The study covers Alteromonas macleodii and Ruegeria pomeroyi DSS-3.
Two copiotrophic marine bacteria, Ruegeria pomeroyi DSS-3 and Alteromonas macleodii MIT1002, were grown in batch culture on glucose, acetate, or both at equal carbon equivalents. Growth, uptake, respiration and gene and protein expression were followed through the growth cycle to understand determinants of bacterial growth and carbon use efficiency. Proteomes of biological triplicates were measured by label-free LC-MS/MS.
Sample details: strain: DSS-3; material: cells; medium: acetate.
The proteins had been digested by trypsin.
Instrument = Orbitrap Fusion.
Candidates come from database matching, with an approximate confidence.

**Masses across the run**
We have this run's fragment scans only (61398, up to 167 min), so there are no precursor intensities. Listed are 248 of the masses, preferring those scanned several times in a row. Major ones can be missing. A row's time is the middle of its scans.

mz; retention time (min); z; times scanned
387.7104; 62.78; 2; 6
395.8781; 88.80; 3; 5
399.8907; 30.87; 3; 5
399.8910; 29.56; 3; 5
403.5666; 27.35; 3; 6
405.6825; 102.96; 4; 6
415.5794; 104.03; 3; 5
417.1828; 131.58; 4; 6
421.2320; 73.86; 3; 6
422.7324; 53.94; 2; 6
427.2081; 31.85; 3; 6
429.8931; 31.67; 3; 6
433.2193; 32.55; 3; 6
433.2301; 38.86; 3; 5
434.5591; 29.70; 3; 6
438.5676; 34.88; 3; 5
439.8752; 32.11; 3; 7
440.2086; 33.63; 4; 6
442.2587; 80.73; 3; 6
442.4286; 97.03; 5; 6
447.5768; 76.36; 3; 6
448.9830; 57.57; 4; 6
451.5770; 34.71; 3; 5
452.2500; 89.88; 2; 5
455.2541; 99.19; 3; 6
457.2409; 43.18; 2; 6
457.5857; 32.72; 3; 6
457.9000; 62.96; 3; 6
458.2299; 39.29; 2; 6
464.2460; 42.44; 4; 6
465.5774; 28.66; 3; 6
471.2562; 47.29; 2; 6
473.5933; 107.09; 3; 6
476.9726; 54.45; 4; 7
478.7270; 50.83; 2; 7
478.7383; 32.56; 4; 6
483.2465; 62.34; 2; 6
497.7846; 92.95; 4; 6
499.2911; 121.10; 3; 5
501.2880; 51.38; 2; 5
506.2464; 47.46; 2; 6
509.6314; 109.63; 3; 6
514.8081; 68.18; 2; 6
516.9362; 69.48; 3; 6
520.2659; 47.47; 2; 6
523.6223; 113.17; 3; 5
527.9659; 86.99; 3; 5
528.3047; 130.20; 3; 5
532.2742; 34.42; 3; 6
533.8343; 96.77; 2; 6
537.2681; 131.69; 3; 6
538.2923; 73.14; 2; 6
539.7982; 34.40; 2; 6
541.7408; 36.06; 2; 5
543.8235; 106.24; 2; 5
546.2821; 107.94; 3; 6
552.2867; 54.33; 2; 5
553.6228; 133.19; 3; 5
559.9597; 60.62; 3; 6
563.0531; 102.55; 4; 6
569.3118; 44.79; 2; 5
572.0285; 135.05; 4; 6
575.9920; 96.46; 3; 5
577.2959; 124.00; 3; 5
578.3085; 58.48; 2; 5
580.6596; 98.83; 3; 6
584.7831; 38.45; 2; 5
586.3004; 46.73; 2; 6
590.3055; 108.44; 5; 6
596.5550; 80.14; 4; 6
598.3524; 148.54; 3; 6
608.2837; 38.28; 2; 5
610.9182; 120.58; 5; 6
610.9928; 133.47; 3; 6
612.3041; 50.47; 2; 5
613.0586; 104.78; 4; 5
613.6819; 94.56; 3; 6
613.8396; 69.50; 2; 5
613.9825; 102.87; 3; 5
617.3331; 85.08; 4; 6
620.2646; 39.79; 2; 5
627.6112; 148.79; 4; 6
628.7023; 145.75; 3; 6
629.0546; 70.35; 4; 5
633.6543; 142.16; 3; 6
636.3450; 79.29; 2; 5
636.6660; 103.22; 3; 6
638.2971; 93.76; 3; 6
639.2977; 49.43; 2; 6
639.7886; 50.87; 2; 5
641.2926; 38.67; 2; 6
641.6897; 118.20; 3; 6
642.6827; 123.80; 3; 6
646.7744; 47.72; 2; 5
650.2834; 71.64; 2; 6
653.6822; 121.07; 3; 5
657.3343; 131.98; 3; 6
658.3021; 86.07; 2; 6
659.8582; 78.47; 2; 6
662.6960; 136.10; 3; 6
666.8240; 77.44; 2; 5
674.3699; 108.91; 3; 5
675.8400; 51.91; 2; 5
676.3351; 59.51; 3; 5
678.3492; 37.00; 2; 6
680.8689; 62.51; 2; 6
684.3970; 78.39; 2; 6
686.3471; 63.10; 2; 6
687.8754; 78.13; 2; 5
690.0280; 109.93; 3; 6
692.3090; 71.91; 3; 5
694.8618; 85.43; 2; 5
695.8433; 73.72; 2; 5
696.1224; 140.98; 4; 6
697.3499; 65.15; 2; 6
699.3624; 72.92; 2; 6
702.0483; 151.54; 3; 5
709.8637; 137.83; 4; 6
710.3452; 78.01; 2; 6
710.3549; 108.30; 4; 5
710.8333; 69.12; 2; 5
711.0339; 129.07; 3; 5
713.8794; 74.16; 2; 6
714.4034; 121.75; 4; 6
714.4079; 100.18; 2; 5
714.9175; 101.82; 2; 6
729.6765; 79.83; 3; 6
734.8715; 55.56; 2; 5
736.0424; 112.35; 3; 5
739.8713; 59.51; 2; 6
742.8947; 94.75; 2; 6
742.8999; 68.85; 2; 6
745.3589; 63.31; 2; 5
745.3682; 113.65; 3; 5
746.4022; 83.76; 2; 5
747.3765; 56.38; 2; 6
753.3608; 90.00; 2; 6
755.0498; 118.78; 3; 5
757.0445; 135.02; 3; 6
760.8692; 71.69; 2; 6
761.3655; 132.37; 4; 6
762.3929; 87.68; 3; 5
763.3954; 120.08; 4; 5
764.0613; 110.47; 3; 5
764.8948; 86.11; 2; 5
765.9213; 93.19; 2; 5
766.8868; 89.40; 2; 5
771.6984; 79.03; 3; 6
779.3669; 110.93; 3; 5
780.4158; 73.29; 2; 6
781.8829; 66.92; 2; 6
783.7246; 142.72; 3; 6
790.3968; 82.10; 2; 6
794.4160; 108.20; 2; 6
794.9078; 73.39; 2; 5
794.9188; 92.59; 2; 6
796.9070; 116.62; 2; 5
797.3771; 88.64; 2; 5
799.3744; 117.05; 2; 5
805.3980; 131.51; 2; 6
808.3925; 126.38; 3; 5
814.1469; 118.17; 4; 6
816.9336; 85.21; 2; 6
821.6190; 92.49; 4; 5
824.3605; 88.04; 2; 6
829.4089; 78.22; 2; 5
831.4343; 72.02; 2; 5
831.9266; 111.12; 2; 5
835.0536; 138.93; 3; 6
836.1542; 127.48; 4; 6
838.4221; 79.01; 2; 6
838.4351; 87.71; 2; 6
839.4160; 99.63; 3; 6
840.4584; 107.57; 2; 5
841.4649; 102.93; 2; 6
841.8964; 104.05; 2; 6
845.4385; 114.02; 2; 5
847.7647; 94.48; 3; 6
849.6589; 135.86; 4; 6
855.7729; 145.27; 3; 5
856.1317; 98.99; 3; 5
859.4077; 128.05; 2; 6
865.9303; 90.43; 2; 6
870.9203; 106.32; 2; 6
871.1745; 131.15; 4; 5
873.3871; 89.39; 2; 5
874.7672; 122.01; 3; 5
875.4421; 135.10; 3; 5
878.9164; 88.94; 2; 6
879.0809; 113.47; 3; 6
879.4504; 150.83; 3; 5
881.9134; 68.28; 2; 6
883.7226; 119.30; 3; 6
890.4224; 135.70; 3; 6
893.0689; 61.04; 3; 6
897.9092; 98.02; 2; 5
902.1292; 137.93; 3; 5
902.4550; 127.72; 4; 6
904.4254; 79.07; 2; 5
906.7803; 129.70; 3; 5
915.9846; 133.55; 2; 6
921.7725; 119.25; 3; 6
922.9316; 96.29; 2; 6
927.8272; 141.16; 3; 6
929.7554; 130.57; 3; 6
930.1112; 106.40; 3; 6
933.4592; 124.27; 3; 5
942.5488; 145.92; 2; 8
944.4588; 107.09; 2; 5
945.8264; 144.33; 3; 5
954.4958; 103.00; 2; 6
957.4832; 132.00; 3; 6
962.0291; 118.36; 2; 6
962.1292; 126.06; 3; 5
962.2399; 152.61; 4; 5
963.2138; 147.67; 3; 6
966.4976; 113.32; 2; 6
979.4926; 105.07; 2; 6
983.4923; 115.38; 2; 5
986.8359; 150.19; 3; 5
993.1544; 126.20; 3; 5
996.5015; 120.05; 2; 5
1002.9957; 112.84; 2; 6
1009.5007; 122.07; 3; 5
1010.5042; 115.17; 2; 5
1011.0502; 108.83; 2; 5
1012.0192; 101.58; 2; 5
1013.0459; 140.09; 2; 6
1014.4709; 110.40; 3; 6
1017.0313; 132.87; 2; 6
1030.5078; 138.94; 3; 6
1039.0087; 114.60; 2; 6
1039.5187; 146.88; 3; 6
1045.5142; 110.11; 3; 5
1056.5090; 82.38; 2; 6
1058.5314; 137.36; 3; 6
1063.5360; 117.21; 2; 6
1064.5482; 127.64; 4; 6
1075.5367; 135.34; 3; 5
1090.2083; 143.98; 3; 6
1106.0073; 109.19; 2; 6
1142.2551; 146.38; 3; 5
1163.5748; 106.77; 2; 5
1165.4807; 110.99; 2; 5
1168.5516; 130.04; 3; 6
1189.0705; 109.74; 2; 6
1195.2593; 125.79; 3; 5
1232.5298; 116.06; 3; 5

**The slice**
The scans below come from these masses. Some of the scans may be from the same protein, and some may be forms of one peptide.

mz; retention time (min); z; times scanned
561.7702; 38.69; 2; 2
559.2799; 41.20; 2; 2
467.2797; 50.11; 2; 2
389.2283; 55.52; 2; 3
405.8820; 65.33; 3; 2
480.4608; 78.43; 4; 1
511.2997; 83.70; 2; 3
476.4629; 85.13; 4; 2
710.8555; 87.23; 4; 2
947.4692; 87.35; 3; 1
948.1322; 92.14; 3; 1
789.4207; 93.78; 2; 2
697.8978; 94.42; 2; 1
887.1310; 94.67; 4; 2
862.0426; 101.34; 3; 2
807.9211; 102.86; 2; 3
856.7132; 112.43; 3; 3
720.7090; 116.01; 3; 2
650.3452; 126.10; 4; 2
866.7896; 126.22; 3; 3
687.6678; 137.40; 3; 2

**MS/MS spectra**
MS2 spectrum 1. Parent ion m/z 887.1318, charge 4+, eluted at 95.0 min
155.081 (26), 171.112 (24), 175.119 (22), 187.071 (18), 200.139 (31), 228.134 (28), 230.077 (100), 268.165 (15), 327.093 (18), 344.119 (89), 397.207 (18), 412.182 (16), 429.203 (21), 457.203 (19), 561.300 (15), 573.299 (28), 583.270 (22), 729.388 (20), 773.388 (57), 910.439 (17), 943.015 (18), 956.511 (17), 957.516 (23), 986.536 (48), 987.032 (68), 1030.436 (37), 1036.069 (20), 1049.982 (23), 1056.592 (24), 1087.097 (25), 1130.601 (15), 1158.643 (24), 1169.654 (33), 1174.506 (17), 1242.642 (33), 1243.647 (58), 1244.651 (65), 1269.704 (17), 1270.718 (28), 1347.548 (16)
Plausible peptides:
#1 DNNIPGIEADC(+57.02)GGAC(+57.02)AC(+57.02)STC(+57.02)HVYIHPDWVEK: toss-up, 60%
Source protein: Iron-sulfur cluster-binding protein (SPO1348, Q5LTR5), if the peptide is right
Assigned peaks: 230.077 (b2), 344.119 (b3), 773.388 (y6), 1030.436 (y27 3+), 583.270 (internal PGIEAD), 457.203 (b4), 397.207 (internal PGIE), 327.093 (b3-NH3), 910.439 (y7), 268.165 (internal IPG), 561.300 (y4)

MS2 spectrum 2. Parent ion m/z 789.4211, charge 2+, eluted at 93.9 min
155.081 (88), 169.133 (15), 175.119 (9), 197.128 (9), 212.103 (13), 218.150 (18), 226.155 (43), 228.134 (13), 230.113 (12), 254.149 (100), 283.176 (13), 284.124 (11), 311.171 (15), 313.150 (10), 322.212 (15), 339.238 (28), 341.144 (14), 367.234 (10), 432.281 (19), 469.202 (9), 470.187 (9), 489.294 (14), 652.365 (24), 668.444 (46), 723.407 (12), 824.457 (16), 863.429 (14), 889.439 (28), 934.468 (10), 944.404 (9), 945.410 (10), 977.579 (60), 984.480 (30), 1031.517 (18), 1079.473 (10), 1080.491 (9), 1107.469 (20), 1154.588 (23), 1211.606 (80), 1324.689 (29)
Plausible peptides:
#1 GPVIGGLC(+57.02)TAGYTLAK: near certain, 99%
Source protein: Transcriptional regulator, AraC family (SPO1941, Q5LS29)
Assigned peaks: 254.149 (b3), 155.081 (b2), 1211.606 (y12), 226.155 (a3), 984.480 (y9), 1324.689 (y13), 339.238 (a4), 652.365 (y6), 1154.588 (y11), 432.281 (y4), 218.150 (y2), 824.457 (y8), 169.133 (internal PV-CO), 212.103 (internal TAG-H2O), 228.134 (internal IGG), 230.113 (internal TAG), 723.407 (y7), 367.234 (b4), 197.128 (internal PV)
Apparently also in the isolation window: GAIYHTEDGYINPADVTQAMAK (3+), giving 863.429 (y8), 934.468 (y9), 944.404 (b9), 1031.517 (y10), 1107.469 (b10)

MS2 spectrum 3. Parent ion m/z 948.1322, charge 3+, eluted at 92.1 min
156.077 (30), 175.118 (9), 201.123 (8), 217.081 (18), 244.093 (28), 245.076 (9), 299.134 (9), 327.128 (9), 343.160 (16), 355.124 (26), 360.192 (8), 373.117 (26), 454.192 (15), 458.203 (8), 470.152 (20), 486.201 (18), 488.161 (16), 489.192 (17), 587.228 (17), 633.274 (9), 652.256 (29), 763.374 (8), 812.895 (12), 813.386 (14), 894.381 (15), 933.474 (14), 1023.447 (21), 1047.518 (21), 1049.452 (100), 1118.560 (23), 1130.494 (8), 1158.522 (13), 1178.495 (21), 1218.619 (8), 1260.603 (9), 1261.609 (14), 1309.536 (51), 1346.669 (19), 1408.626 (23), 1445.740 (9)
Plausible peptides:
#1 ITYIEHN(+0.98)GTQHTVEVANGLTVMEGAR as its M+1 isotope: very likely, 85%
Source protein: Iron-sulfur cluster-binding protein (SPO1348, Q5LTR5)
Assigned peaks: 1118.560 (y11), 1047.518 (y10), 1346.669 (y13), 1261.609 (b23-NH3 2+), 933.474 (y9), 1158.522 (b10), 812.895 (b14 2+), 175.118 (y1), 1445.740 (y14), 763.374 (y7), 360.192 (b3-H2O)

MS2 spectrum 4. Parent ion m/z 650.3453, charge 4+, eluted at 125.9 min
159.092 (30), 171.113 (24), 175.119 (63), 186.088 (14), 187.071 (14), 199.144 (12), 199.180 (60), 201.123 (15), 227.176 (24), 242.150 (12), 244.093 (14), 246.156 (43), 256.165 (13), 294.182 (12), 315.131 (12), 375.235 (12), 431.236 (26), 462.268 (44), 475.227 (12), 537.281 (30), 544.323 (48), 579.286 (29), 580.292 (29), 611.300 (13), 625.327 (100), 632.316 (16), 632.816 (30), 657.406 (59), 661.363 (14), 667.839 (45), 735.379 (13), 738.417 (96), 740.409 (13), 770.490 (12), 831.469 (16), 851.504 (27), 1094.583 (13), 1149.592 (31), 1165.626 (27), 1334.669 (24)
Plausible peptides:
#1 LIANTHGEELANAVADQLIYSSIR: near certain, 99%
Source protein: Transcriptional regulator, AraC family (SPO1941, Q5LS29)
Assigned peaks: 625.327 (y5), 738.417 (y6), 175.119 (y1), 199.180 (a2), 667.839 (b13 2+), 462.268 (y4), 1149.592 (b11), 1165.626 (y10), 851.504 (y7), 227.176 (b2), 1334.669 (b13), 171.113 (internal AV), 632.316 (b12 2+), 201.123 (internal SI), 186.088 (internal AN), 187.071 (internal GE), 244.093 (internal DQ), 1094.583 (y9), 315.131 (internal ADQ), 375.235 (y3), 242.150 (internal QL)

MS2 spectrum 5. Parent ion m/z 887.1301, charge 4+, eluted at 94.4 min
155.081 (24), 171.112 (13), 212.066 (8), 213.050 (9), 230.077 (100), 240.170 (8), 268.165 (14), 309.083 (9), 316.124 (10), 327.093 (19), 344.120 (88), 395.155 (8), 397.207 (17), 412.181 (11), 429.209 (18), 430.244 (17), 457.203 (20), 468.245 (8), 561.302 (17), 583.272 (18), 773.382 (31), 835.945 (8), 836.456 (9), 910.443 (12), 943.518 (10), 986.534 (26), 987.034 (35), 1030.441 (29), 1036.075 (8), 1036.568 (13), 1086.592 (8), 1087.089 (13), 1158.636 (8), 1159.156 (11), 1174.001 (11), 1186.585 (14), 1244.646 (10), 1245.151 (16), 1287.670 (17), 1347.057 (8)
Plausible peptides:
#1 DNNIPGIEADC(+57.02)GGAC(+57.02)AC(+57.02)STC(+57.02)HVYIHPDWVEK: very likely, 90%
Source protein: Iron-sulfur cluster-binding protein (SPO1348, Q5LTR5)
Assigned peaks: 230.077 (b2), 344.120 (b3), 773.382 (y6), 1030.441 (y27 3+), 155.081 (internal PG), 457.203 (b4), 327.093 (b3-NH3), 429.209 (a4), 583.272 (internal PGIEAD), 561.302 (y4), 397.207 (internal PGIE), 268.165 (internal IPG), 1186.585 (y9), 171.112 (internal GI), 910.443 (y7), 1174.001 (y20 2+), 316.124 (a3), 213.050 (b2-NH3), 1347.057 (y23 2+), 468.245 (internal PGIEA), 212.066 (b2-H2O)

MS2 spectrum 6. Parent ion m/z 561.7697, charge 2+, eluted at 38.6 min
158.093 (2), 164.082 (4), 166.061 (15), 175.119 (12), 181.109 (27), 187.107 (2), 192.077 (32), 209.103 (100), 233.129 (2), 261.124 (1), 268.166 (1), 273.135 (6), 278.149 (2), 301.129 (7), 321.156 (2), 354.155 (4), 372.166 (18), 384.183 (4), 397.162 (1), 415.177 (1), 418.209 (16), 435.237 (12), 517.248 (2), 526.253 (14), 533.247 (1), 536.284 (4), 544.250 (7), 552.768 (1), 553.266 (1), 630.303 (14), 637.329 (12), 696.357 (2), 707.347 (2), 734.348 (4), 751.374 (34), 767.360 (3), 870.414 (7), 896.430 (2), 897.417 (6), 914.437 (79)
Plausible peptides:
#1 AHYNTTPYR: near certain, 99%
Source protein: Transcriptional regulator, AraC family (SPO1941, Q5LS29)
Assigned peaks: 209.103 (b2), 914.437 (y7), 751.374 (y6), 181.109 (a2), 372.166 (b3), 418.209 (y3-NH3), 526.253 (y8 2+), 637.329 (y5), 435.237 (y3), 175.119 (y1), 301.129 (internal HY), 897.417 (y7-NH3), 273.135 (internal HY-CO), 536.284 (y4), 354.155 (b3-H2O), 734.348 (y6-NH3), 233.129 (internal PY-CO), 896.430 (y7-H2O), 517.248 (y8-H2O 2+), 158.093 (y1-NH3), 321.156 (y2-NH3), 553.266 (precursor-H2O 2+ 13C), 552.768 (precursor-H2O 2+), 261.124 (internal PY)

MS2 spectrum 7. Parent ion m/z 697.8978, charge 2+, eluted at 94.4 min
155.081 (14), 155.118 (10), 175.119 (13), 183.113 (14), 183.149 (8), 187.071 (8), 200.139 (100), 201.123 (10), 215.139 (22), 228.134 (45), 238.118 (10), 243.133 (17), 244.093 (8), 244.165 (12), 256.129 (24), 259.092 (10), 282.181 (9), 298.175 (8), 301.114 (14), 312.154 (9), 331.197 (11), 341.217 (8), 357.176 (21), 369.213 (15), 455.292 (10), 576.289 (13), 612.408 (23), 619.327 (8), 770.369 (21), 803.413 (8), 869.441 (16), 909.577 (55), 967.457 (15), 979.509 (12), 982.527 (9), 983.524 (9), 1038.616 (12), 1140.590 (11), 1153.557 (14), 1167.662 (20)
Plausible peptides:
#1 NIEEPISPALLAK: very likely, 90%
Source protein: Transcriptional regulator, AraC family (SPO1941, Q5LS29)
Assigned peaks: 200.139 (a2), 909.577 (y9), 228.134 (b2), 256.129 (internal SPA), 612.408 (y6), 215.139 (internal IE-CO), 357.176 (b3), 1167.662 (y11), 243.133 (internal IE), 369.213 (internal ISPA), 1038.616 (y10), 455.292 (y9 2+), 259.092 (internal EE), 201.123 (y2-NH3), 238.118 (internal SPA-H2O), 282.181 (internal PAL), 341.217 (y7-H2O 2+), 298.175 (internal PIS)
Apparently also in the isolation window: GVPGTLVFYESPK (2+), giving 244.165 (y2), 331.197 (y3), 770.369 (y6), 869.441 (y7), 982.527 (y8), 1140.590 (y10)

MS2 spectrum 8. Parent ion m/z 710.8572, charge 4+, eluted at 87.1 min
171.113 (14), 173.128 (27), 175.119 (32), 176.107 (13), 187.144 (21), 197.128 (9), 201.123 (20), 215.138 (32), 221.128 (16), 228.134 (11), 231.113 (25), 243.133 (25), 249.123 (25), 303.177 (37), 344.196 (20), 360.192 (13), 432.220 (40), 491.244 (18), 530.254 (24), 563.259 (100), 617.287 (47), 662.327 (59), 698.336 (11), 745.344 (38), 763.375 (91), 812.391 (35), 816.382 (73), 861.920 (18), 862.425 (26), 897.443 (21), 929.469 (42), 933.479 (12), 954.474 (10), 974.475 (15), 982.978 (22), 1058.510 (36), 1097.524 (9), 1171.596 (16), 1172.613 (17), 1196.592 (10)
Plausible peptides:
#1 ITYIEHNGTQHTVEVANGLTVMEGAR: near certain, 99%
Source protein: Iron-sulfur cluster-binding protein (SPO1348, Q5LTR5)
Assigned peaks: 563.259 (y5), 763.375 (y7), 662.327 (y6), 432.220 (y4), 303.177 (y3), 812.391 (b14 2+), 215.138 (b2), 175.119 (y1), 173.128 (internal TV-CO), 862.425 (b15 2+ 13C), 243.133 (internal IE), 982.978 (b18 2+), 187.144 (a2), 897.443 (b16 2+), 201.123 (internal TV), 861.920 (b15 2+), 171.113 (internal VA), 360.192 (b3-H2O), 933.479 (y9), 698.336 (b12 2+), 1196.592 (b22-NH3 2+), 197.128 (b2-H2O)

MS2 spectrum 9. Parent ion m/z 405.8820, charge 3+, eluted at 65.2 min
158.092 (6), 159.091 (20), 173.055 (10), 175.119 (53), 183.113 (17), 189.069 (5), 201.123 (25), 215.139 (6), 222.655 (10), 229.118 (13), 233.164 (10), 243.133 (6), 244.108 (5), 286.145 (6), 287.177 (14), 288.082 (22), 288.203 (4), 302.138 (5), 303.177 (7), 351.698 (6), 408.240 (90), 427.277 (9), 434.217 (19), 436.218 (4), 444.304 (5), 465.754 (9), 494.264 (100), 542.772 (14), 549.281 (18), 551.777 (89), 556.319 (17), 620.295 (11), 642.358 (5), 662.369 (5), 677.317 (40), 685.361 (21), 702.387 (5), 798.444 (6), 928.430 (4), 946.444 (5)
Plausible peptides:
#1 LDGDLEELRR: near certain, 99%
Source protein: Transcriptional regulator, AraC family (SPO1941, Q5LS29)
Assigned peaks: 494.264 (y8 2+), 408.240 (y6 2+), 551.777 (y9 2+), 175.119 (y1), 201.123 (a2), 288.082 (internal DGD), 685.361 (y5-NH3), 556.319 (y4-NH3), 542.772 (y9-H2O 2+), 287.177 (y4 2+), 229.118 (b2), 222.655 (y3 2+), 173.055 (internal DG), 427.277 (y3-NH3), 465.754 (y7 2+), 158.092 (y1-NH3), 243.133 (internal LE), 798.444 (y6-NH3), 215.139 (internal LE-CO), 351.698 (y5 2+), 444.304 (y3), 702.387 (y5)

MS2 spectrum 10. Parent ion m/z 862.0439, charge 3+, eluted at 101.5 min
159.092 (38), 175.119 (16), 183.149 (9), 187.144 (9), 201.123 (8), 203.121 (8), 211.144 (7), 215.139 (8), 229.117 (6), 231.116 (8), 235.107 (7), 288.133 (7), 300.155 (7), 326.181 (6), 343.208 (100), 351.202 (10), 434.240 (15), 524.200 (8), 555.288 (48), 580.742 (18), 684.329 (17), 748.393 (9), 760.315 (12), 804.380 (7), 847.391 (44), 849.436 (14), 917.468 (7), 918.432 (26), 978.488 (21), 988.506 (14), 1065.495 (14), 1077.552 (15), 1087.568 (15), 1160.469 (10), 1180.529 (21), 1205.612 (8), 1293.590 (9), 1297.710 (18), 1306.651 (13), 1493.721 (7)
Plausible peptides:
#1 LPAKDDM(+15.99)EEDMLDFAYEPDPAR: near certain, 98%
Source protein: Iron-sulfur cluster-binding protein (SPO1348, Q5LTR5)
Assigned peaks: 343.208 (y3), 555.288 (y5), 847.391 (y7), 918.432 (y8), 1180.529 (y10), 580.742 (b10 2+), 684.329 (y6), 175.119 (y1), 1065.495 (y9), 760.315 (b13 2+), 1160.469 (b10), 183.149 (a2), 201.123 (internal LD-CO), 235.107 (internal AY), 211.144 (b2), 326.181 (y3-NH3), 229.117 (internal LD)
Apparently also in the isolation window: VMWTQVETGSAVTWK (2+), giving 231.116 (b2), 434.240 (y3), 748.393 (y7), 978.488 (y9), 1077.552 (y10), 1205.612 (y11)

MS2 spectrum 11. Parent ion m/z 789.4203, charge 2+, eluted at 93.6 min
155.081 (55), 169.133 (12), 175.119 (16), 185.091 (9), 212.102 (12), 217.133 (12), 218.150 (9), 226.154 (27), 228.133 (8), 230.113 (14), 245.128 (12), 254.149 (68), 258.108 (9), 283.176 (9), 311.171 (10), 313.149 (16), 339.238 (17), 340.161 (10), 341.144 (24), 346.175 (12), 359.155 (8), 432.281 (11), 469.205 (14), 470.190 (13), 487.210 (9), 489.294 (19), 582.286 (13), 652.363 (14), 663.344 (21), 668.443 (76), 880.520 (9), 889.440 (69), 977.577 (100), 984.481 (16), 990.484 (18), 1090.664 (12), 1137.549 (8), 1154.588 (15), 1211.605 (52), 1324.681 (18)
The same precursor as scan 2 and at about the same time. Recurring here: scan 2's b3, y2, y4, y6, y9, y11, y12 and y13.
Plausible peptides:
#1 GPVIGGLC(+57.02)TAGYTLAK: near certain, 99%
Source protein: Transcriptional regulator, AraC family (SPO1941, Q5LS29)
Assigned peaks: 254.149 (b3), 155.081 (b2), 1211.605 (y12), 226.154 (a3), 1324.681 (y13), 984.481 (y9), 1154.588 (y11), 652.363 (y6), 432.281 (y4), 218.150 (y2), 228.133 (internal IGG), 1137.549 (y11-NH3)
Apparently also in the isolation window: QTGAELPPDPILVAR (2+), giving 175.119 (y1), 230.113 (b2), 668.443 (y6), 880.520 (y8), 977.577 (y9), 1090.664 (y10)

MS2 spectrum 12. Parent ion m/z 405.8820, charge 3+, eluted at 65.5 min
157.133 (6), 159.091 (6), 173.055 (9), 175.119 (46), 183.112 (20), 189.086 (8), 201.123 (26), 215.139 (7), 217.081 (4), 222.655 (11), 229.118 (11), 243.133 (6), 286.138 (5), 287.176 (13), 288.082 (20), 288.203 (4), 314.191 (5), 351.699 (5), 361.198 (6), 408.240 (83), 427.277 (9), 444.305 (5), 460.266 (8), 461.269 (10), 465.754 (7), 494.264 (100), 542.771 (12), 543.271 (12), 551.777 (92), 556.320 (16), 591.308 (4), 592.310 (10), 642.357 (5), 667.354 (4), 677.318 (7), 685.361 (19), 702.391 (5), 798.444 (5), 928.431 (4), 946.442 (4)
Same precursor as scan 9 and at about the same time. Shared peaks include scan 9's y3 2+, y4 2+, y5, y5 2+, y6 2+, y7 2+, y8 2+ and y9 2+.
Plausible peptides:
#1 LDGDLEELRR: near certain, 99%
Source protein: Transcriptional regulator, AraC family (SPO1941, Q5LS29)
Assigned peaks: 494.264 (y8 2+), 551.777 (y9 2+), 408.240 (y6 2+), 175.119 (y1), 201.123 (a2), 288.082 (internal DGD), 685.361 (y5-NH3), 556.320 (y4-NH3), 287.176 (y4 2+), 543.271 (y9-H2O 2+ 13C), 542.771 (y9-H2O 2+), 222.655 (y3 2+), 229.118 (b2), 173.055 (internal DG), 427.277 (y3-NH3), 465.754 (y7 2+), 215.139 (internal LE-CO), 243.133 (internal LE), 351.699 (y5 2+), 286.138 (b3), 702.391 (y5), 798.444 (y6-NH3), 444.305 (y3), 314.191 (y2-NH3)

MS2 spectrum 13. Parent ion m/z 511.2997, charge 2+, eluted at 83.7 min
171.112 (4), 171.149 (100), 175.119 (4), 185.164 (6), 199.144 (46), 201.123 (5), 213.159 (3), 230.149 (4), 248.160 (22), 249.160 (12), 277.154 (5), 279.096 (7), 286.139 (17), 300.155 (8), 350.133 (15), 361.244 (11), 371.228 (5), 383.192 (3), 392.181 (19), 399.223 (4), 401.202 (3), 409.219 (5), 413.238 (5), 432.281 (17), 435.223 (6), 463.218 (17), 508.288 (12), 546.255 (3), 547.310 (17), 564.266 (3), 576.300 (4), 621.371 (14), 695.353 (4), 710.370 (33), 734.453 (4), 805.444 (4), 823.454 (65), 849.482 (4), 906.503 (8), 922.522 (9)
Plausible peptides:
#1 VVLYDALTK: near certain, 99%
Source protein: Uncharacterized protein (SPO3325, Q5LN87)
Assigned peaks: 171.149 (a2), 823.454 (y7), 199.144 (b2), 710.370 (y6), 248.160 (y2), 392.181 (internal LYD), 432.281 (y4), 463.218 (internal LYDA), 547.310 (y5), 350.133 (internal YDA), 249.160 (internal LY-CO), 361.244 (y3), 922.522 (y8), 300.155 (internal DAL), 279.096 (internal YD), 185.164 (internal VL-CO), 277.154 (internal LY), 230.149 (y2-H2O), 805.444 (y7-H2O), 213.159 (internal VL), 401.202 (internal DALT)

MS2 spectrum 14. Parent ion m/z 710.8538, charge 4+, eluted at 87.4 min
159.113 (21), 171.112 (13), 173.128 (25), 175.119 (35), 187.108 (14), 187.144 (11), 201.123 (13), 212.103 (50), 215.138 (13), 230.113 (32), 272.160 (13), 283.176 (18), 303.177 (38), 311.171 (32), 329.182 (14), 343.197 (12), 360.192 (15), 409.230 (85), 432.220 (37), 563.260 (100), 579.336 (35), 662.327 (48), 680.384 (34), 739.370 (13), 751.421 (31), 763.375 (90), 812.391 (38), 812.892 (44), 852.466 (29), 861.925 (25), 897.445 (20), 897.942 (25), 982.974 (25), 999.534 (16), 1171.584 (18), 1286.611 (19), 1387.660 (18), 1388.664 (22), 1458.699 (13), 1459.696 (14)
Same precursor as scan 8 and at about the same time. Shared peaks include scan 8's b16 2+, b18 2+, y1, y3, y4, y5, y6 and y7.
Plausible peptides:
#1 ITYIEHNGTQHTVEVANGLTVMEGAR: very likely, 90%
Source protein: Iron-sulfur cluster-binding protein (SPO1348, Q5LTR5)
Assigned peaks: 563.260 (y5), 763.375 (y7), 662.327 (y6), 812.892 (b14 2+ 13C), 303.177 (y3), 812.391 (b14 2+), 432.220 (y4), 175.119 (y1), 982.974 (b18 2+), 897.942 (y17-NH3 2+), 173.128 (internal TV-CO), 861.925 (b15 2+), 897.445 (b16 2+), 360.192 (b3-H2O), 272.160 (internal GLT), 171.112 (internal VA), 201.123 (internal TV), 739.370 (b6-H2O), 215.138 (b2), 187.144 (a2)
Apparently also in the isolation window: AASVATGLATDGDFTATGLPHR (3+), giving 230.113 (b3), 329.182 (b4), 409.230 (y3), 579.336 (y5), 680.384 (y6), 751.421 (y7), 852.466 (y8), 999.534 (y9), 1171.584 (y11), 1286.611 (y12), 1387.660 (y13), 1458.699 (y14)

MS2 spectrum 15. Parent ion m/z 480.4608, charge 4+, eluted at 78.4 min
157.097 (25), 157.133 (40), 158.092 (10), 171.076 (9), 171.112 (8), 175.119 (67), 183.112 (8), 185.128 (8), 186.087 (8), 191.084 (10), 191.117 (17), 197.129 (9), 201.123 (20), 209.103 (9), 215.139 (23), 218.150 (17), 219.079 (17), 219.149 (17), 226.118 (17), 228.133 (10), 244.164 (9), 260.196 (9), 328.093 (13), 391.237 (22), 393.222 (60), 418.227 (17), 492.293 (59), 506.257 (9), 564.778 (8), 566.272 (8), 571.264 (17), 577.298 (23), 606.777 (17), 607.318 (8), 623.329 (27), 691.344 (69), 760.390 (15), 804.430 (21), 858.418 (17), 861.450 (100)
Plausible peptides:
#1 M(+15.99)ADMLEAHEDHMVFAR: likely, 80%
#2 MADM(+15.99)LEAHEDHMVFAR: long shot, 20%
Source protein: Uncharacterized protein (SPO3325, Q5LN87)
Assigned peaks (best match): 175.119 (y1), 393.222 (y3), 492.293 (y4), 623.329 (y5), 219.079 (b2), 571.264 (y9 2+), 606.777 (y10 2+), 760.390 (y6), 191.084 (a2), 158.092 (y1-NH3)

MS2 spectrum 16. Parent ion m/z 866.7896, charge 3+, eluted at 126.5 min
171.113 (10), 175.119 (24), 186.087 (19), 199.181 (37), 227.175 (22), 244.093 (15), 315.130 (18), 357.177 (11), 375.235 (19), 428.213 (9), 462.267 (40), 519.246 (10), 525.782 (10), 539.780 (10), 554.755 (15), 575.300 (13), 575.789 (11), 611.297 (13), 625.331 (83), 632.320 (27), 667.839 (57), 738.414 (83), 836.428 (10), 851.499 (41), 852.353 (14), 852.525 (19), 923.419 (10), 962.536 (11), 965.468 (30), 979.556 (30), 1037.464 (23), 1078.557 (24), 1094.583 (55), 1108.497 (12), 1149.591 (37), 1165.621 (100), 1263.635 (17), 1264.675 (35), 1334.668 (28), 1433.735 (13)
Same neutral mass as scan 4, at another charge. Shared peaks include scan 4's y1, y3, y4, y5, y6, y7, y9 and y10.
Plausible peptides:
#1 LIANTHGEELANAVADQLIYSSIR: near certain, 99%
Source protein: Transcriptional regulator, AraC family (SPO1941, Q5LS29)
Assigned peaks: 1165.621 (y10), 625.331 (y5), 738.414 (y6), 667.839 (b13 2+), 1094.583 (y9), 851.499 (y7), 462.267 (y4), 199.181 (a2), 1149.591 (b11), 979.556 (y8), 965.468 (b9), 1334.668 (b13), 632.320 (b12 2+), 175.119 (y1), 1078.557 (b10), 227.175 (b2), 186.087 (internal AN), 375.235 (y3), 315.130 (internal ADQ), 1263.635 (b12), 244.093 (internal DQ), 1433.735 (b14), 575.300 (b11 2+), 357.177 (internal DQL), 962.536 (y8-NH3), 171.113 (internal AV), 539.780 (b10 2+), 836.428 (b8), 428.213 (internal ELAN)

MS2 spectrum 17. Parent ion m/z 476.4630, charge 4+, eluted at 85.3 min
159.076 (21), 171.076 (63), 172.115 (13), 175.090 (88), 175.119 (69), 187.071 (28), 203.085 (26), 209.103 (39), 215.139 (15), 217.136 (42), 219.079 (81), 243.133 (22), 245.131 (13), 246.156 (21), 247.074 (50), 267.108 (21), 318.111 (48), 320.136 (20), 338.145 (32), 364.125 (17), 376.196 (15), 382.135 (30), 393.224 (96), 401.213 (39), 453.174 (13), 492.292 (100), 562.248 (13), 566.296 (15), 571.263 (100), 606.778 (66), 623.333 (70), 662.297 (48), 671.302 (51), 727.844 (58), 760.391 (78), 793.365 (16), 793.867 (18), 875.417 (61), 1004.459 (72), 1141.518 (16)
Plausible peptides:
#1 MADMLEAHEDHMVFAR: near certain, 99%
Source protein: Uncharacterized protein (SPO3325, Q5LN87)
Assigned peaks: 492.292 (y4), 571.263 (y9 2+), 393.224 (y3), 175.090 (a2), 219.079 (internal DM-CO), 760.391 (y6), 1004.459 (y8), 623.333 (y5), 175.119 (y1), 606.778 (y10 2+), 875.417 (y7), 727.844 (y12 2+), 671.302 (y11 2+), 247.074 (internal DM), 318.111 (b3), 662.297 (y11-H2O 2+), 217.136 (internal ML-CO), 209.103 (internal AH), 338.145 (internal EAH), 382.135 (internal HED), 187.071 (internal AD), 203.085 (b2), 243.133 (internal LE), 159.076 (internal AD-CO), 246.156 (y2), 267.108 (internal HE), 320.136 (internal EAH-H2O), 793.867 (y13 2+ 13C), 364.125 (internal HED-H2O), 1141.518 (y9), 793.365 (y13 2+), 215.139 (internal LE-CO), 376.196 (y3-NH3), 245.131 (internal ML), 453.174 (internal AHED)

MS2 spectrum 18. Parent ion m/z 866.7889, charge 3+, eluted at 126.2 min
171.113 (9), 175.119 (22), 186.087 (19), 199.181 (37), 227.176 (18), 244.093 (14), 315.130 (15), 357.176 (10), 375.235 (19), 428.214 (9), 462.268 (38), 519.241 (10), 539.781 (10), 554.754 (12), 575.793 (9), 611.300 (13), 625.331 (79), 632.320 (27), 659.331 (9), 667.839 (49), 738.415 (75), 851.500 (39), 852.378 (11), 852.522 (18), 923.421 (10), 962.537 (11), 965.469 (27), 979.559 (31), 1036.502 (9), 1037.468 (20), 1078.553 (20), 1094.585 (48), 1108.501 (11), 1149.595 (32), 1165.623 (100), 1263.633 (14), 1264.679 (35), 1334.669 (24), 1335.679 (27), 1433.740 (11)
Same precursor as scan 16 and at about the same time. Recurring here: scan 16's y3, y4, y5, y6, y7, y8, y9 and y10.
Plausible peptides:
#1 LIANTHGEELANAVADQLIYSSIR: near certain, 99%
Source protein: Transcriptional regulator, AraC family (SPO1941, Q5LS29)
Assigned peaks: 1165.623 (y10), 625.331 (y5), 738.415 (y6), 667.839 (b13 2+), 1094.585 (y9), 851.500 (y7), 462.268 (y4), 199.181 (a2), 1149.595 (b11), 979.559 (y8), 632.320 (b12 2+), 1335.679 (b13 13C), 965.469 (b9), 1334.669 (b13), 175.119 (y1), 1078.553 (b10), 375.235 (y3), 186.087 (internal AN), 227.176 (b2), 315.130 (internal ADQ), 244.093 (internal DQ), 1263.633 (b12), 1433.740 (b14), 962.537 (y8-NH3), 357.176 (internal DQL), 539.781 (b10 2+), 428.214 (internal ELAN), 659.331 (b13-NH3 2+), 171.113 (internal AV)

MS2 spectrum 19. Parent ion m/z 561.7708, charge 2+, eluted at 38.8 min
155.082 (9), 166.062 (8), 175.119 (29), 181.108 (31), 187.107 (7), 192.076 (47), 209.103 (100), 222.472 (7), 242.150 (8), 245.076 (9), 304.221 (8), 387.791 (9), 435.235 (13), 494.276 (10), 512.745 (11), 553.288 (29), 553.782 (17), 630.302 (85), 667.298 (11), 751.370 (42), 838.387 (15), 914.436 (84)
Same precursor as scan 6 and at about the same time. Shared peaks include that scan's b2, y1, y3, y6 and y7.
Plausible peptides:
#1 AHYNTTPYR: near certain, 99%
Source protein: Transcriptional regulator, AraC family (SPO1941, Q5LS29)
Assigned peaks: 209.103 (b2), 914.436 (y7), 751.370 (y6), 181.108 (a2), 175.119 (y1), 435.235 (y3)

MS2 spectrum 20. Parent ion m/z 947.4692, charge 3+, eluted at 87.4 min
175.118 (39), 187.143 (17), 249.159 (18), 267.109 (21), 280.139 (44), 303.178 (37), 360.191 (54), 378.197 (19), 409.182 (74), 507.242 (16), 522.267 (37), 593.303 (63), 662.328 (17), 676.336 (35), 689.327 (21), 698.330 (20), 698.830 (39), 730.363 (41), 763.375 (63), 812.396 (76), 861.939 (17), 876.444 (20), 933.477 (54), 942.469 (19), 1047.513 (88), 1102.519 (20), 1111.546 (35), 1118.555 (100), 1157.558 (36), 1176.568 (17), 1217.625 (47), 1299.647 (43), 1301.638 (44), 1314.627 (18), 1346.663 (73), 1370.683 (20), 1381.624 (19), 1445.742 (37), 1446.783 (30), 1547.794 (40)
The same neutral mass as scan 14, in a different charge state and at about the same time. Shared peaks include scan 14's b14 2+, b15 2+, y1, y3, y6 and y7.
Plausible peptides:
#1 ITYIEHNGTQHTVEVANGLTVMEGAR: near certain, 99%
Source protein: Iron-sulfur cluster-binding protein (SPO1348, Q5LTR5)
Assigned peaks: 1118.555 (y11), 1047.513 (y10), 812.396 (b14 2+), 1346.663 (y13), 763.375 (y7), 360.191 (b3-H2O), 933.477 (y9), 1217.625 (y12), 175.118 (y1), 1445.742 (y14), 303.178 (y3), 1157.558 (b10), 689.327 (b12-H2O 2+), 267.109 (internal EH), 1102.519 (y21-NH3 2+), 698.330 (b12 2+), 876.444 (y8), 378.197 (b3), 662.328 (y6), 861.939 (b15 2+), 187.143 (a2), 507.242 (internal TYIE)

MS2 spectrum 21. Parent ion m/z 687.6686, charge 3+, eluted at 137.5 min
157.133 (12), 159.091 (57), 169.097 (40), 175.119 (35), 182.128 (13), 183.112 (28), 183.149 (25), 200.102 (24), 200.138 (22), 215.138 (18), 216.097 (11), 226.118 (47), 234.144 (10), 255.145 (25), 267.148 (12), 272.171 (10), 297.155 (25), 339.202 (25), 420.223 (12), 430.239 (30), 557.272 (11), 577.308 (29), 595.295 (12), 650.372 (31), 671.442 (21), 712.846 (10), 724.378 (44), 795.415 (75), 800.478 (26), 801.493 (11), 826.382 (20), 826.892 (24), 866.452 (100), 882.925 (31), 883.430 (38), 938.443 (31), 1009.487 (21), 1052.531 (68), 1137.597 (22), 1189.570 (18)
Plausible peptides:
#1 APQLADFEHWAAFFASPR: near certain, 99%
Source protein: Acetyltransferase, GNAT family (SPO3249, Q5LNF6)
Assigned peaks: 866.452 (y8), 795.415 (y7), 1052.531 (y9), 159.091 (immonium W), 226.118 (internal PQ), 724.378 (y6), 169.097 (b2), 883.430 (y15 2+ 13C), 175.119 (y1), 938.443 (y16-NH3 2+), 882.925 (y15 2+), 430.239 (y4), 577.308 (y5), 297.155 (b3), 339.202 (internal PQL), 255.145 (y2-NH3), 826.382 (y14 2+), 1189.570 (y10), 595.295 (y10 2+), 272.171 (y2)

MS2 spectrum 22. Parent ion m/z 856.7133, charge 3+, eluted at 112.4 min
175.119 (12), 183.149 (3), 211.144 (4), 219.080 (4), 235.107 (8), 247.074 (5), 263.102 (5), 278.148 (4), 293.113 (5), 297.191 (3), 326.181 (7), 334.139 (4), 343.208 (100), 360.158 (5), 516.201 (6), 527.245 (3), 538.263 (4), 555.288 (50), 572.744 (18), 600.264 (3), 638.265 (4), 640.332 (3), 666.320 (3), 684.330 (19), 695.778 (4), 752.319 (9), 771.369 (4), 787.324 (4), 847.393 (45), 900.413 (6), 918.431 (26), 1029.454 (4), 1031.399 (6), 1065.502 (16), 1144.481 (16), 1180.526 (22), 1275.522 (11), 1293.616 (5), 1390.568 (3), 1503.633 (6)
Relative to scan 10, this peptide measures about 15.99 Da lighter. Shared peaks include that scan's y1, y3, y5, y6, y7, y8, y9 and y10. Shifted by that mass, divided by the ion's charge: scan 10's b10 to 1144.481, b10 2+ to 572.744, b13 2+ to 752.319.
Plausible peptides:
#1 LPAKDDMEEDMLDFAYEPDPAR: near certain, 99%
Source protein: Iron-sulfur cluster-binding protein (SPO1348, Q5LTR5)
Assigned peaks: 343.208 (y3), 555.288 (y5), 847.393 (y7), 918.431 (y8), 1180.526 (y10), 684.330 (y6), 572.744 (b10 2+), 1065.502 (y9), 1144.481 (b10), 175.119 (y1), 1275.522 (b11), 752.319 (b13 2+), 235.107 (internal AY), 326.181 (y3-NH3), 1503.633 (b13), 900.413 (b8), 263.102 (internal DF), 360.158 (internal DML), 1293.616 (y11), 247.074 (internal DM), 293.113 (internal YE), 334.139 (internal DFA), 1029.454 (b9), 638.265 (b11 2+), 211.144 (b2), 771.369 (b7), 538.263 (y5-NH3), 219.080 (internal DM-CO), 278.148 (y5 2+), 183.149 (a2), 297.191 (internal PAK), 527.245 (internal PAKDD), 640.332 (b6), 666.320 (y6-H2O)

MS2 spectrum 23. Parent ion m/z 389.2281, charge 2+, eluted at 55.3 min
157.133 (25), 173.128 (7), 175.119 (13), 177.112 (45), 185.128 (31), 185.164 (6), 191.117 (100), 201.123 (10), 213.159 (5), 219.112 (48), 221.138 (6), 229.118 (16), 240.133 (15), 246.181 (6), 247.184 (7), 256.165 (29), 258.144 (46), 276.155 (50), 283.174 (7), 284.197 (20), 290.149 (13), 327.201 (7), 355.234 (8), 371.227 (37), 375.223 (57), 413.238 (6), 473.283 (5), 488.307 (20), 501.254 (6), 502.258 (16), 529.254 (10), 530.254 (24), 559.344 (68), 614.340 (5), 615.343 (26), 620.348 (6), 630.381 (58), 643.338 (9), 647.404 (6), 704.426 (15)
Plausible peptides:
#1 FAAIVEK: near certain, 99%
Source protein: Uncharacterized protein (SPO3325, Q5LN87)
Assigned peaks: 191.117 (a2), 559.344 (y5), 630.381 (y6), 375.223 (y3), 276.155 (y2), 219.112 (b2), 258.144 (y2-H2O), 185.128 (internal AI), 256.165 (internal AAI), 157.133 (internal AI-CO), 488.307 (y4), 284.197 (internal AIV), 229.118 (internal VE), 290.149 (b3), 201.123 (internal VE-CO), 355.234 (internal AAIV), 413.238 (internal AIVE), 185.164 (internal IV-CO), 213.159 (internal IV)

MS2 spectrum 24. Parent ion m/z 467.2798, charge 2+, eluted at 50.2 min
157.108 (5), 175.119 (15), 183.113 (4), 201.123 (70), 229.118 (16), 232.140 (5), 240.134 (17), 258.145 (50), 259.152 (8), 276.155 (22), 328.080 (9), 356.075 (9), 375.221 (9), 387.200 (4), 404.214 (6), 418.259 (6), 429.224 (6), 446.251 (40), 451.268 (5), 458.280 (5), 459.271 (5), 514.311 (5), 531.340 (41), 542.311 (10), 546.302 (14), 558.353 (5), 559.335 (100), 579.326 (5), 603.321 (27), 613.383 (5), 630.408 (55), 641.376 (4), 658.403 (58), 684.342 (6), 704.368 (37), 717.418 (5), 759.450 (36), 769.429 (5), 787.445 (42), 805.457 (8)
Plausible peptides:
#1 RFAAIVEK: near certain, 99%
Source protein: Uncharacterized protein (SPO3325, Q5LN87)
Assigned peaks: 559.335 (b5), 201.123 (internal VE-CO), 658.403 (b6), 630.408 (a6), 258.145 (y2-H2O), 787.445 (b7), 531.340 (a5), 446.251 (b4), 759.450 (a7), 276.155 (y2), 229.118 (internal VE), 542.311 (b5-NH3), 429.224 (b4-NH3), 418.259 (a4), 769.429 (b7-H2O), 641.376 (b6-NH3)

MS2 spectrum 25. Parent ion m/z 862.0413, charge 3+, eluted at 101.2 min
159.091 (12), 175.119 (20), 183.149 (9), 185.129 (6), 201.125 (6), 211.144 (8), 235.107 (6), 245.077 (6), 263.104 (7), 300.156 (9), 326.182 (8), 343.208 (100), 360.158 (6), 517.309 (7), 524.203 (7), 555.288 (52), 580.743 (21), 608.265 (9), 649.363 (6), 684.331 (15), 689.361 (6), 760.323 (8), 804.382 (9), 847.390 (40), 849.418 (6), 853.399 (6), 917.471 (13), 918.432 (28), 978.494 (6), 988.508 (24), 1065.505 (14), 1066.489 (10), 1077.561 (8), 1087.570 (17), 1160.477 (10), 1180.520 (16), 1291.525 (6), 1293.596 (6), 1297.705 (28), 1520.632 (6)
The same precursor as scan 10 and at about the same time. Shared peaks include scan 10's y1, y3, y5, y6, y7, y8, y9 and y10.
Plausible peptides:
#1 LPAKDDM(+15.99)EEDMLDFAYEPDPAR: near certain, 99%
Source protein: Iron-sulfur cluster-binding protein (SPO1348, Q5LTR5)
Assigned peaks: 343.208 (y3), 555.288 (y5), 847.390 (y7), 918.432 (y8), 580.743 (b10 2+), 175.119 (y1), 1180.520 (y10), 684.331 (y6), 1065.505 (y9), 1160.477 (b10), 183.149 (a2), 326.182 (y3-NH3), 211.144 (b2), 760.323 (b13 2+), 263.104 (internal DF), 235.107 (internal AY), 245.077 (internal ED), 360.158 (internal DML), 1291.525 (b11)

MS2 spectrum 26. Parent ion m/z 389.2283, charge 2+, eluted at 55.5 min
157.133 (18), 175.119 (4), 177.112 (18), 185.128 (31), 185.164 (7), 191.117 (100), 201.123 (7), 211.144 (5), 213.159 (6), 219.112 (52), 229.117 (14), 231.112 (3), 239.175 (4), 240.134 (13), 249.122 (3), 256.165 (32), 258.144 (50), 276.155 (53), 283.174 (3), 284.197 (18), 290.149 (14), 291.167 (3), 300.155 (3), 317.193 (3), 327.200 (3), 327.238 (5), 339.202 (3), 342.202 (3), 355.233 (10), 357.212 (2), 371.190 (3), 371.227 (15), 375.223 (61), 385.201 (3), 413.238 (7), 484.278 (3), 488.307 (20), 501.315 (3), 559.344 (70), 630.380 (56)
Same precursor as scan 23 and at about the same time. Shared peaks include that scan's b2, b3, y2, y3, y4, y5 and y6.
Plausible peptides:
#1 FAAIVEK: near certain, 99%
Source protein: Uncharacterized protein (SPO3325, Q5LN87)
Assigned peaks: 191.117 (a2), 559.344 (y5), 375.223 (y3), 630.380 (y6), 276.155 (y2), 219.112 (b2), 258.144 (y2-H2O), 256.165 (internal AAI), 185.128 (internal AI), 488.307 (y4), 284.197 (internal AIV), 157.133 (internal AI-CO), 229.117 (internal VE), 290.149 (b3), 355.233 (internal AAIV), 201.123 (internal VE-CO), 413.238 (internal AIVE), 185.164 (internal IV-CO), 213.159 (internal IV), 342.202 (internal IVE), 357.212 (y3-H2O)

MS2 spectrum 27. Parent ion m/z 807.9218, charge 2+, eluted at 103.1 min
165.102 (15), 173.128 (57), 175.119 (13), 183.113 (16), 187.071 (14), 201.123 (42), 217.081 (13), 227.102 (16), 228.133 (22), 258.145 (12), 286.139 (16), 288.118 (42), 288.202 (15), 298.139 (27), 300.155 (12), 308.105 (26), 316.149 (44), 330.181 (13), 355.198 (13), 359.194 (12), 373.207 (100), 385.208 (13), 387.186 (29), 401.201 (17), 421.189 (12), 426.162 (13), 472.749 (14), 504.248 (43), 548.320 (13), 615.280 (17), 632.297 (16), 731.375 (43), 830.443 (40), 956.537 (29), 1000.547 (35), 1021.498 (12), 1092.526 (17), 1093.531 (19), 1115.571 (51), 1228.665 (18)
Plausible peptides:
#1 VTDALDGLVVQMPEK: near certain, 99%
Source protein: Iron-sulfur cluster-binding protein (SPO1348, Q5LTR5)
Assigned peaks: 373.207 (y3), 173.128 (a2), 1115.571 (y10), 316.149 (b3), 504.248 (y4), 731.375 (y6), 201.123 (b2), 288.118 (internal TDA), 830.443 (y7), 1000.547 (y9), 387.186 (b4), 298.139 (b3-H2O), 228.133 (internal VQ), 1228.665 (y11), 401.201 (internal TDAL), 615.280 (y5-NH3), 286.139 (internal LDG), 227.102 (internal PE), 183.113 (b2-H2O), 187.071 (internal DA), 355.198 (y3-H2O), 217.081 (internal TD), 385.208 (internal DGLV), 300.155 (internal DAL), 258.145 (y2-H2O), 359.194 (a4)

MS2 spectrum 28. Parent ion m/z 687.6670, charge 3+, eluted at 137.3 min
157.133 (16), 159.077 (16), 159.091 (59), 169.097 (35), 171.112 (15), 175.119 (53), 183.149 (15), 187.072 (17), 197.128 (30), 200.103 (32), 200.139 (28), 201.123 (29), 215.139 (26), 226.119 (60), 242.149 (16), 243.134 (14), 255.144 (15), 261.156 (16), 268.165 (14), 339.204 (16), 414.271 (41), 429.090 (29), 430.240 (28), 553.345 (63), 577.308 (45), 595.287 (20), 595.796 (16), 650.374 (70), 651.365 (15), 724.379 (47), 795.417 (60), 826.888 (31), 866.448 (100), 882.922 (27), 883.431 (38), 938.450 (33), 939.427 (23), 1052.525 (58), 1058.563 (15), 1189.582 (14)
The same precursor as scan 21 and at about the same time. Shared peaks include scan 21's y5, y6, y7, y8, y9, y10, y10 2+ and y15 2+.
Plausible peptides:
#1 APQLADFEHWAAFFASPR: near certain, 99%
Source protein: Acetyltransferase, GNAT family (SPO3249, Q5LNF6)
Assigned peaks: 866.448 (y8), 226.119 (internal PQ), 795.417 (y7), 159.091 (immonium W), 1052.525 (y9), 175.119 (y1), 724.379 (y6), 577.308 (y5), 883.431 (y15 2+ 13C), 169.097 (b2), 938.450 (y16-NH3 2+), 430.240 (y4), 882.922 (y15 2+), 595.287 (y10 2+), 187.072 (internal AD), 159.077 (internal AS), 339.204 (internal PQL), 242.149 (internal QL), 255.144 (y2-NH3), 1189.582 (y10)

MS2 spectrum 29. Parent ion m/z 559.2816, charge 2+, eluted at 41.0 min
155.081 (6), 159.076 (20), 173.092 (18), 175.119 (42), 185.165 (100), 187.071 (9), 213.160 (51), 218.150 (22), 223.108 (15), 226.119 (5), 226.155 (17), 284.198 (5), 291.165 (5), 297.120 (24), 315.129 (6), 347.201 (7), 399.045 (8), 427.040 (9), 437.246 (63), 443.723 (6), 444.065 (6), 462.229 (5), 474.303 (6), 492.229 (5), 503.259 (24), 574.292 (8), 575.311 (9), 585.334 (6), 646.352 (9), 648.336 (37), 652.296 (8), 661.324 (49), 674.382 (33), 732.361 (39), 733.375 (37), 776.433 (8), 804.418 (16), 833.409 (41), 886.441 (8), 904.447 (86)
Plausible peptides: unknown
A peptide near this m/z would explain some peaks: VIATASAGAAER (2+), giving 175.119 (y1), 213.160 (b2), 284.198 (b3), 503.259 (y5), 574.292 (y6), 661.324 (y7), 732.361 (y8), 833.409 (y9), 904.447 (y10)

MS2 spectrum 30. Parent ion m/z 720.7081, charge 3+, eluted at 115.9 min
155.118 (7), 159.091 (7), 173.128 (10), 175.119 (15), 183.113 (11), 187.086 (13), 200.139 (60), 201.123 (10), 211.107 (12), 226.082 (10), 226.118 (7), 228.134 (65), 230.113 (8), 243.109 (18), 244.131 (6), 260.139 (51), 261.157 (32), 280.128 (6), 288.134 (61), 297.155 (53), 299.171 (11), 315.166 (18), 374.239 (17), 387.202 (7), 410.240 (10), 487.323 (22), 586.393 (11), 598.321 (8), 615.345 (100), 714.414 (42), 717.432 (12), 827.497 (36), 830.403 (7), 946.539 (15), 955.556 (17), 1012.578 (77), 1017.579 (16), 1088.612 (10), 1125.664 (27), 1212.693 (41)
Plausible peptides:
#1 TWVDSLQNQAATQMVLINK: near certain, 99%
Source protein: Uncharacterized protein (SPO3325, Q5LN87)
Assigned peaks: 288.134 (b2), 260.139 (a2), 261.157 (y2), 487.323 (y4), 374.239 (y3), 1017.579 (y9), 946.539 (y8), 717.432 (y6), 586.393 (y5), 1088.612 (y10), 159.091 (immonium W), 830.403 (b7), 387.202 (b3), 244.131 (y2-NH3)

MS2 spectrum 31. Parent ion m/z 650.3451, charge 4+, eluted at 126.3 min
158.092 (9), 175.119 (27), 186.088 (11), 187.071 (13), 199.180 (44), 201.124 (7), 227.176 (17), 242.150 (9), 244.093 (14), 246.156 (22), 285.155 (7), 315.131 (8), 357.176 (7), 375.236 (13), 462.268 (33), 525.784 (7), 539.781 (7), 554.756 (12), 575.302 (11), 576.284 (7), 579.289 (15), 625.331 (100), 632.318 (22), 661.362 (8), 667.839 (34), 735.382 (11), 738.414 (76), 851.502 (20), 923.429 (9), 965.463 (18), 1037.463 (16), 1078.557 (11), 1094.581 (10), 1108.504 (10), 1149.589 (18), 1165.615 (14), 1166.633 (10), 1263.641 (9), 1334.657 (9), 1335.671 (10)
The same precursor as scan 4 and at about the same time. The peaks in common include scan 4's y1, y3, y4, y5, y6, y7, y9 and y10.
Plausible peptides:
#1 LIANTHGEELANAVADQLIYSSIR: near certain, 99%
Source protein: Transcriptional regulator, AraC family (SPO1941, Q5LS29)
Assigned peaks: 625.331 (y5), 738.414 (y6), 199.180 (a2), 667.839 (b13 2+), 462.268 (y4), 175.119 (y1), 632.318 (b12 2+), 851.502 (y7), 965.463 (b9), 1149.589 (b11), 227.176 (b2), 244.093 (internal DQ), 1165.615 (y10), 187.071 (internal GE), 375.236 (y3), 1078.557 (b10), 575.302 (b11 2+), 186.088 (internal AN), 1335.671 (b13 13C), 1094.581 (y9), 1263.641 (b12), 1334.657 (b13), 242.150 (internal QL), 158.092 (y1-NH3), 315.131 (internal ADQ), 285.155 (internal NAV), 201.124 (internal SI), 539.781 (b10 2+), 357.176 (internal DQL)

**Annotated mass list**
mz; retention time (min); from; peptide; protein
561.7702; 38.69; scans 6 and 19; AHYNTTPYR; Transcriptional regulator, AraC family (Q5LS29)
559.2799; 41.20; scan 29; not assigned; -
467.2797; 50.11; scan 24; RFAAIVEK; Uncharacterized protein (Q5LN87)
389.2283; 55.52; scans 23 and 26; FAAIVEK; Uncharacterized protein (Q5LN87)
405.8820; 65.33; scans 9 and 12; LDGDLEELRR; Transcriptional regulator, AraC family (Q5LS29)
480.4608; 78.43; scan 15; M(+15.99)ADMLEAHEDHMVFAR (site uncertain); Uncharacterized protein (Q5LN87)
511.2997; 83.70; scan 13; VVLYDALTK; Uncharacterized protein (Q5LN87)
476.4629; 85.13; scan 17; MADMLEAHEDHMVFAR; Uncharacterized protein (Q5LN87)
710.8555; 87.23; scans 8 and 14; ITYIEHNGTQHTVEVANGLTVMEGAR; Iron-sulfur cluster-binding protein (Q5LTR5)
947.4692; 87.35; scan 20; ITYIEHNGTQHTVEVANGLTVMEGAR; Iron-sulfur cluster-binding protein (Q5LTR5)
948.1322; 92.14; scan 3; ITYIEHN(+0.98)GTQHTVEVANGLTVMEGAR as its M+1 isotope; Iron-sulfur cluster-binding protein (Q5LTR5)
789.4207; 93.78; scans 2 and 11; GPVIGGLC(+57.02)TAGYTLAK; Transcriptional regulator, AraC family (Q5LS29)
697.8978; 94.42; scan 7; NIEEPISPALLAK; Transcriptional regulator, AraC family (Q5LS29)
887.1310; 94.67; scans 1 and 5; DNNIPGIEADC(+57.02)GGAC(+57.02)AC(+57.02)STC(+57.02)HVYIHPDWVEK; Iron-sulfur cluster-binding protein (Q5LTR5)
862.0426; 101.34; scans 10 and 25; LPAKDDM(+15.99)EEDMLDFAYEPDPAR; Iron-sulfur cluster-binding protein (Q5LTR5)
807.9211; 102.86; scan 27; VTDALDGLVVQMPEK; Iron-sulfur cluster-binding protein (Q5LTR5)
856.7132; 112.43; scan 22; LPAKDDMEEDMLDFAYEPDPAR; Iron-sulfur cluster-binding protein (Q5LTR5)
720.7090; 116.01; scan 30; TWVDSLQNQAATQMVLINK; Uncharacterized protein (Q5LN87)
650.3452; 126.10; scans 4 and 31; LIANTHGEELANAVADQLIYSSIR; Transcriptional regulator, AraC family (Q5LS29)
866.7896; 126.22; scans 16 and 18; LIANTHGEELANAVADQLIYSSIR; Transcriptional regulator, AraC family (Q5LS29)
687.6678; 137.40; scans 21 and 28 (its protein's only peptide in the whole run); APQLADFEHWAAFFASPR; Acetyltransferase, GNAT family (Q5LNF6) (rests on one peptide)

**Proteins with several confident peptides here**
- Scans 2, 4, 6, 7, 9, 11, 12, 16, 18, 19 and 31: 5 peptides of Transcriptional regulator, AraC family (SPO1941, Q5LS29). These scans cover residues 65-74, 105-120, 175-198, 229-241 and 306-314 of its 325 residues.
- Scans 3, 5, 8, 10, 14, 20, 22, 25 and 27: 4 peptides of Iron-sulfur cluster-binding protein (SPO1348, Q5LTR5). These scans cover residues 4-82 and 91-105 of its 107 residues. Scan 1 may belong here too.
- Scans 13, 15, 17, 23, 24, 26 and 30: 5 peptides of Uncharacterized protein (SPO3325, Q5LN87). These scans cover residues 238-256, 265-273, 313-328 and 344-351 of its 359 residues.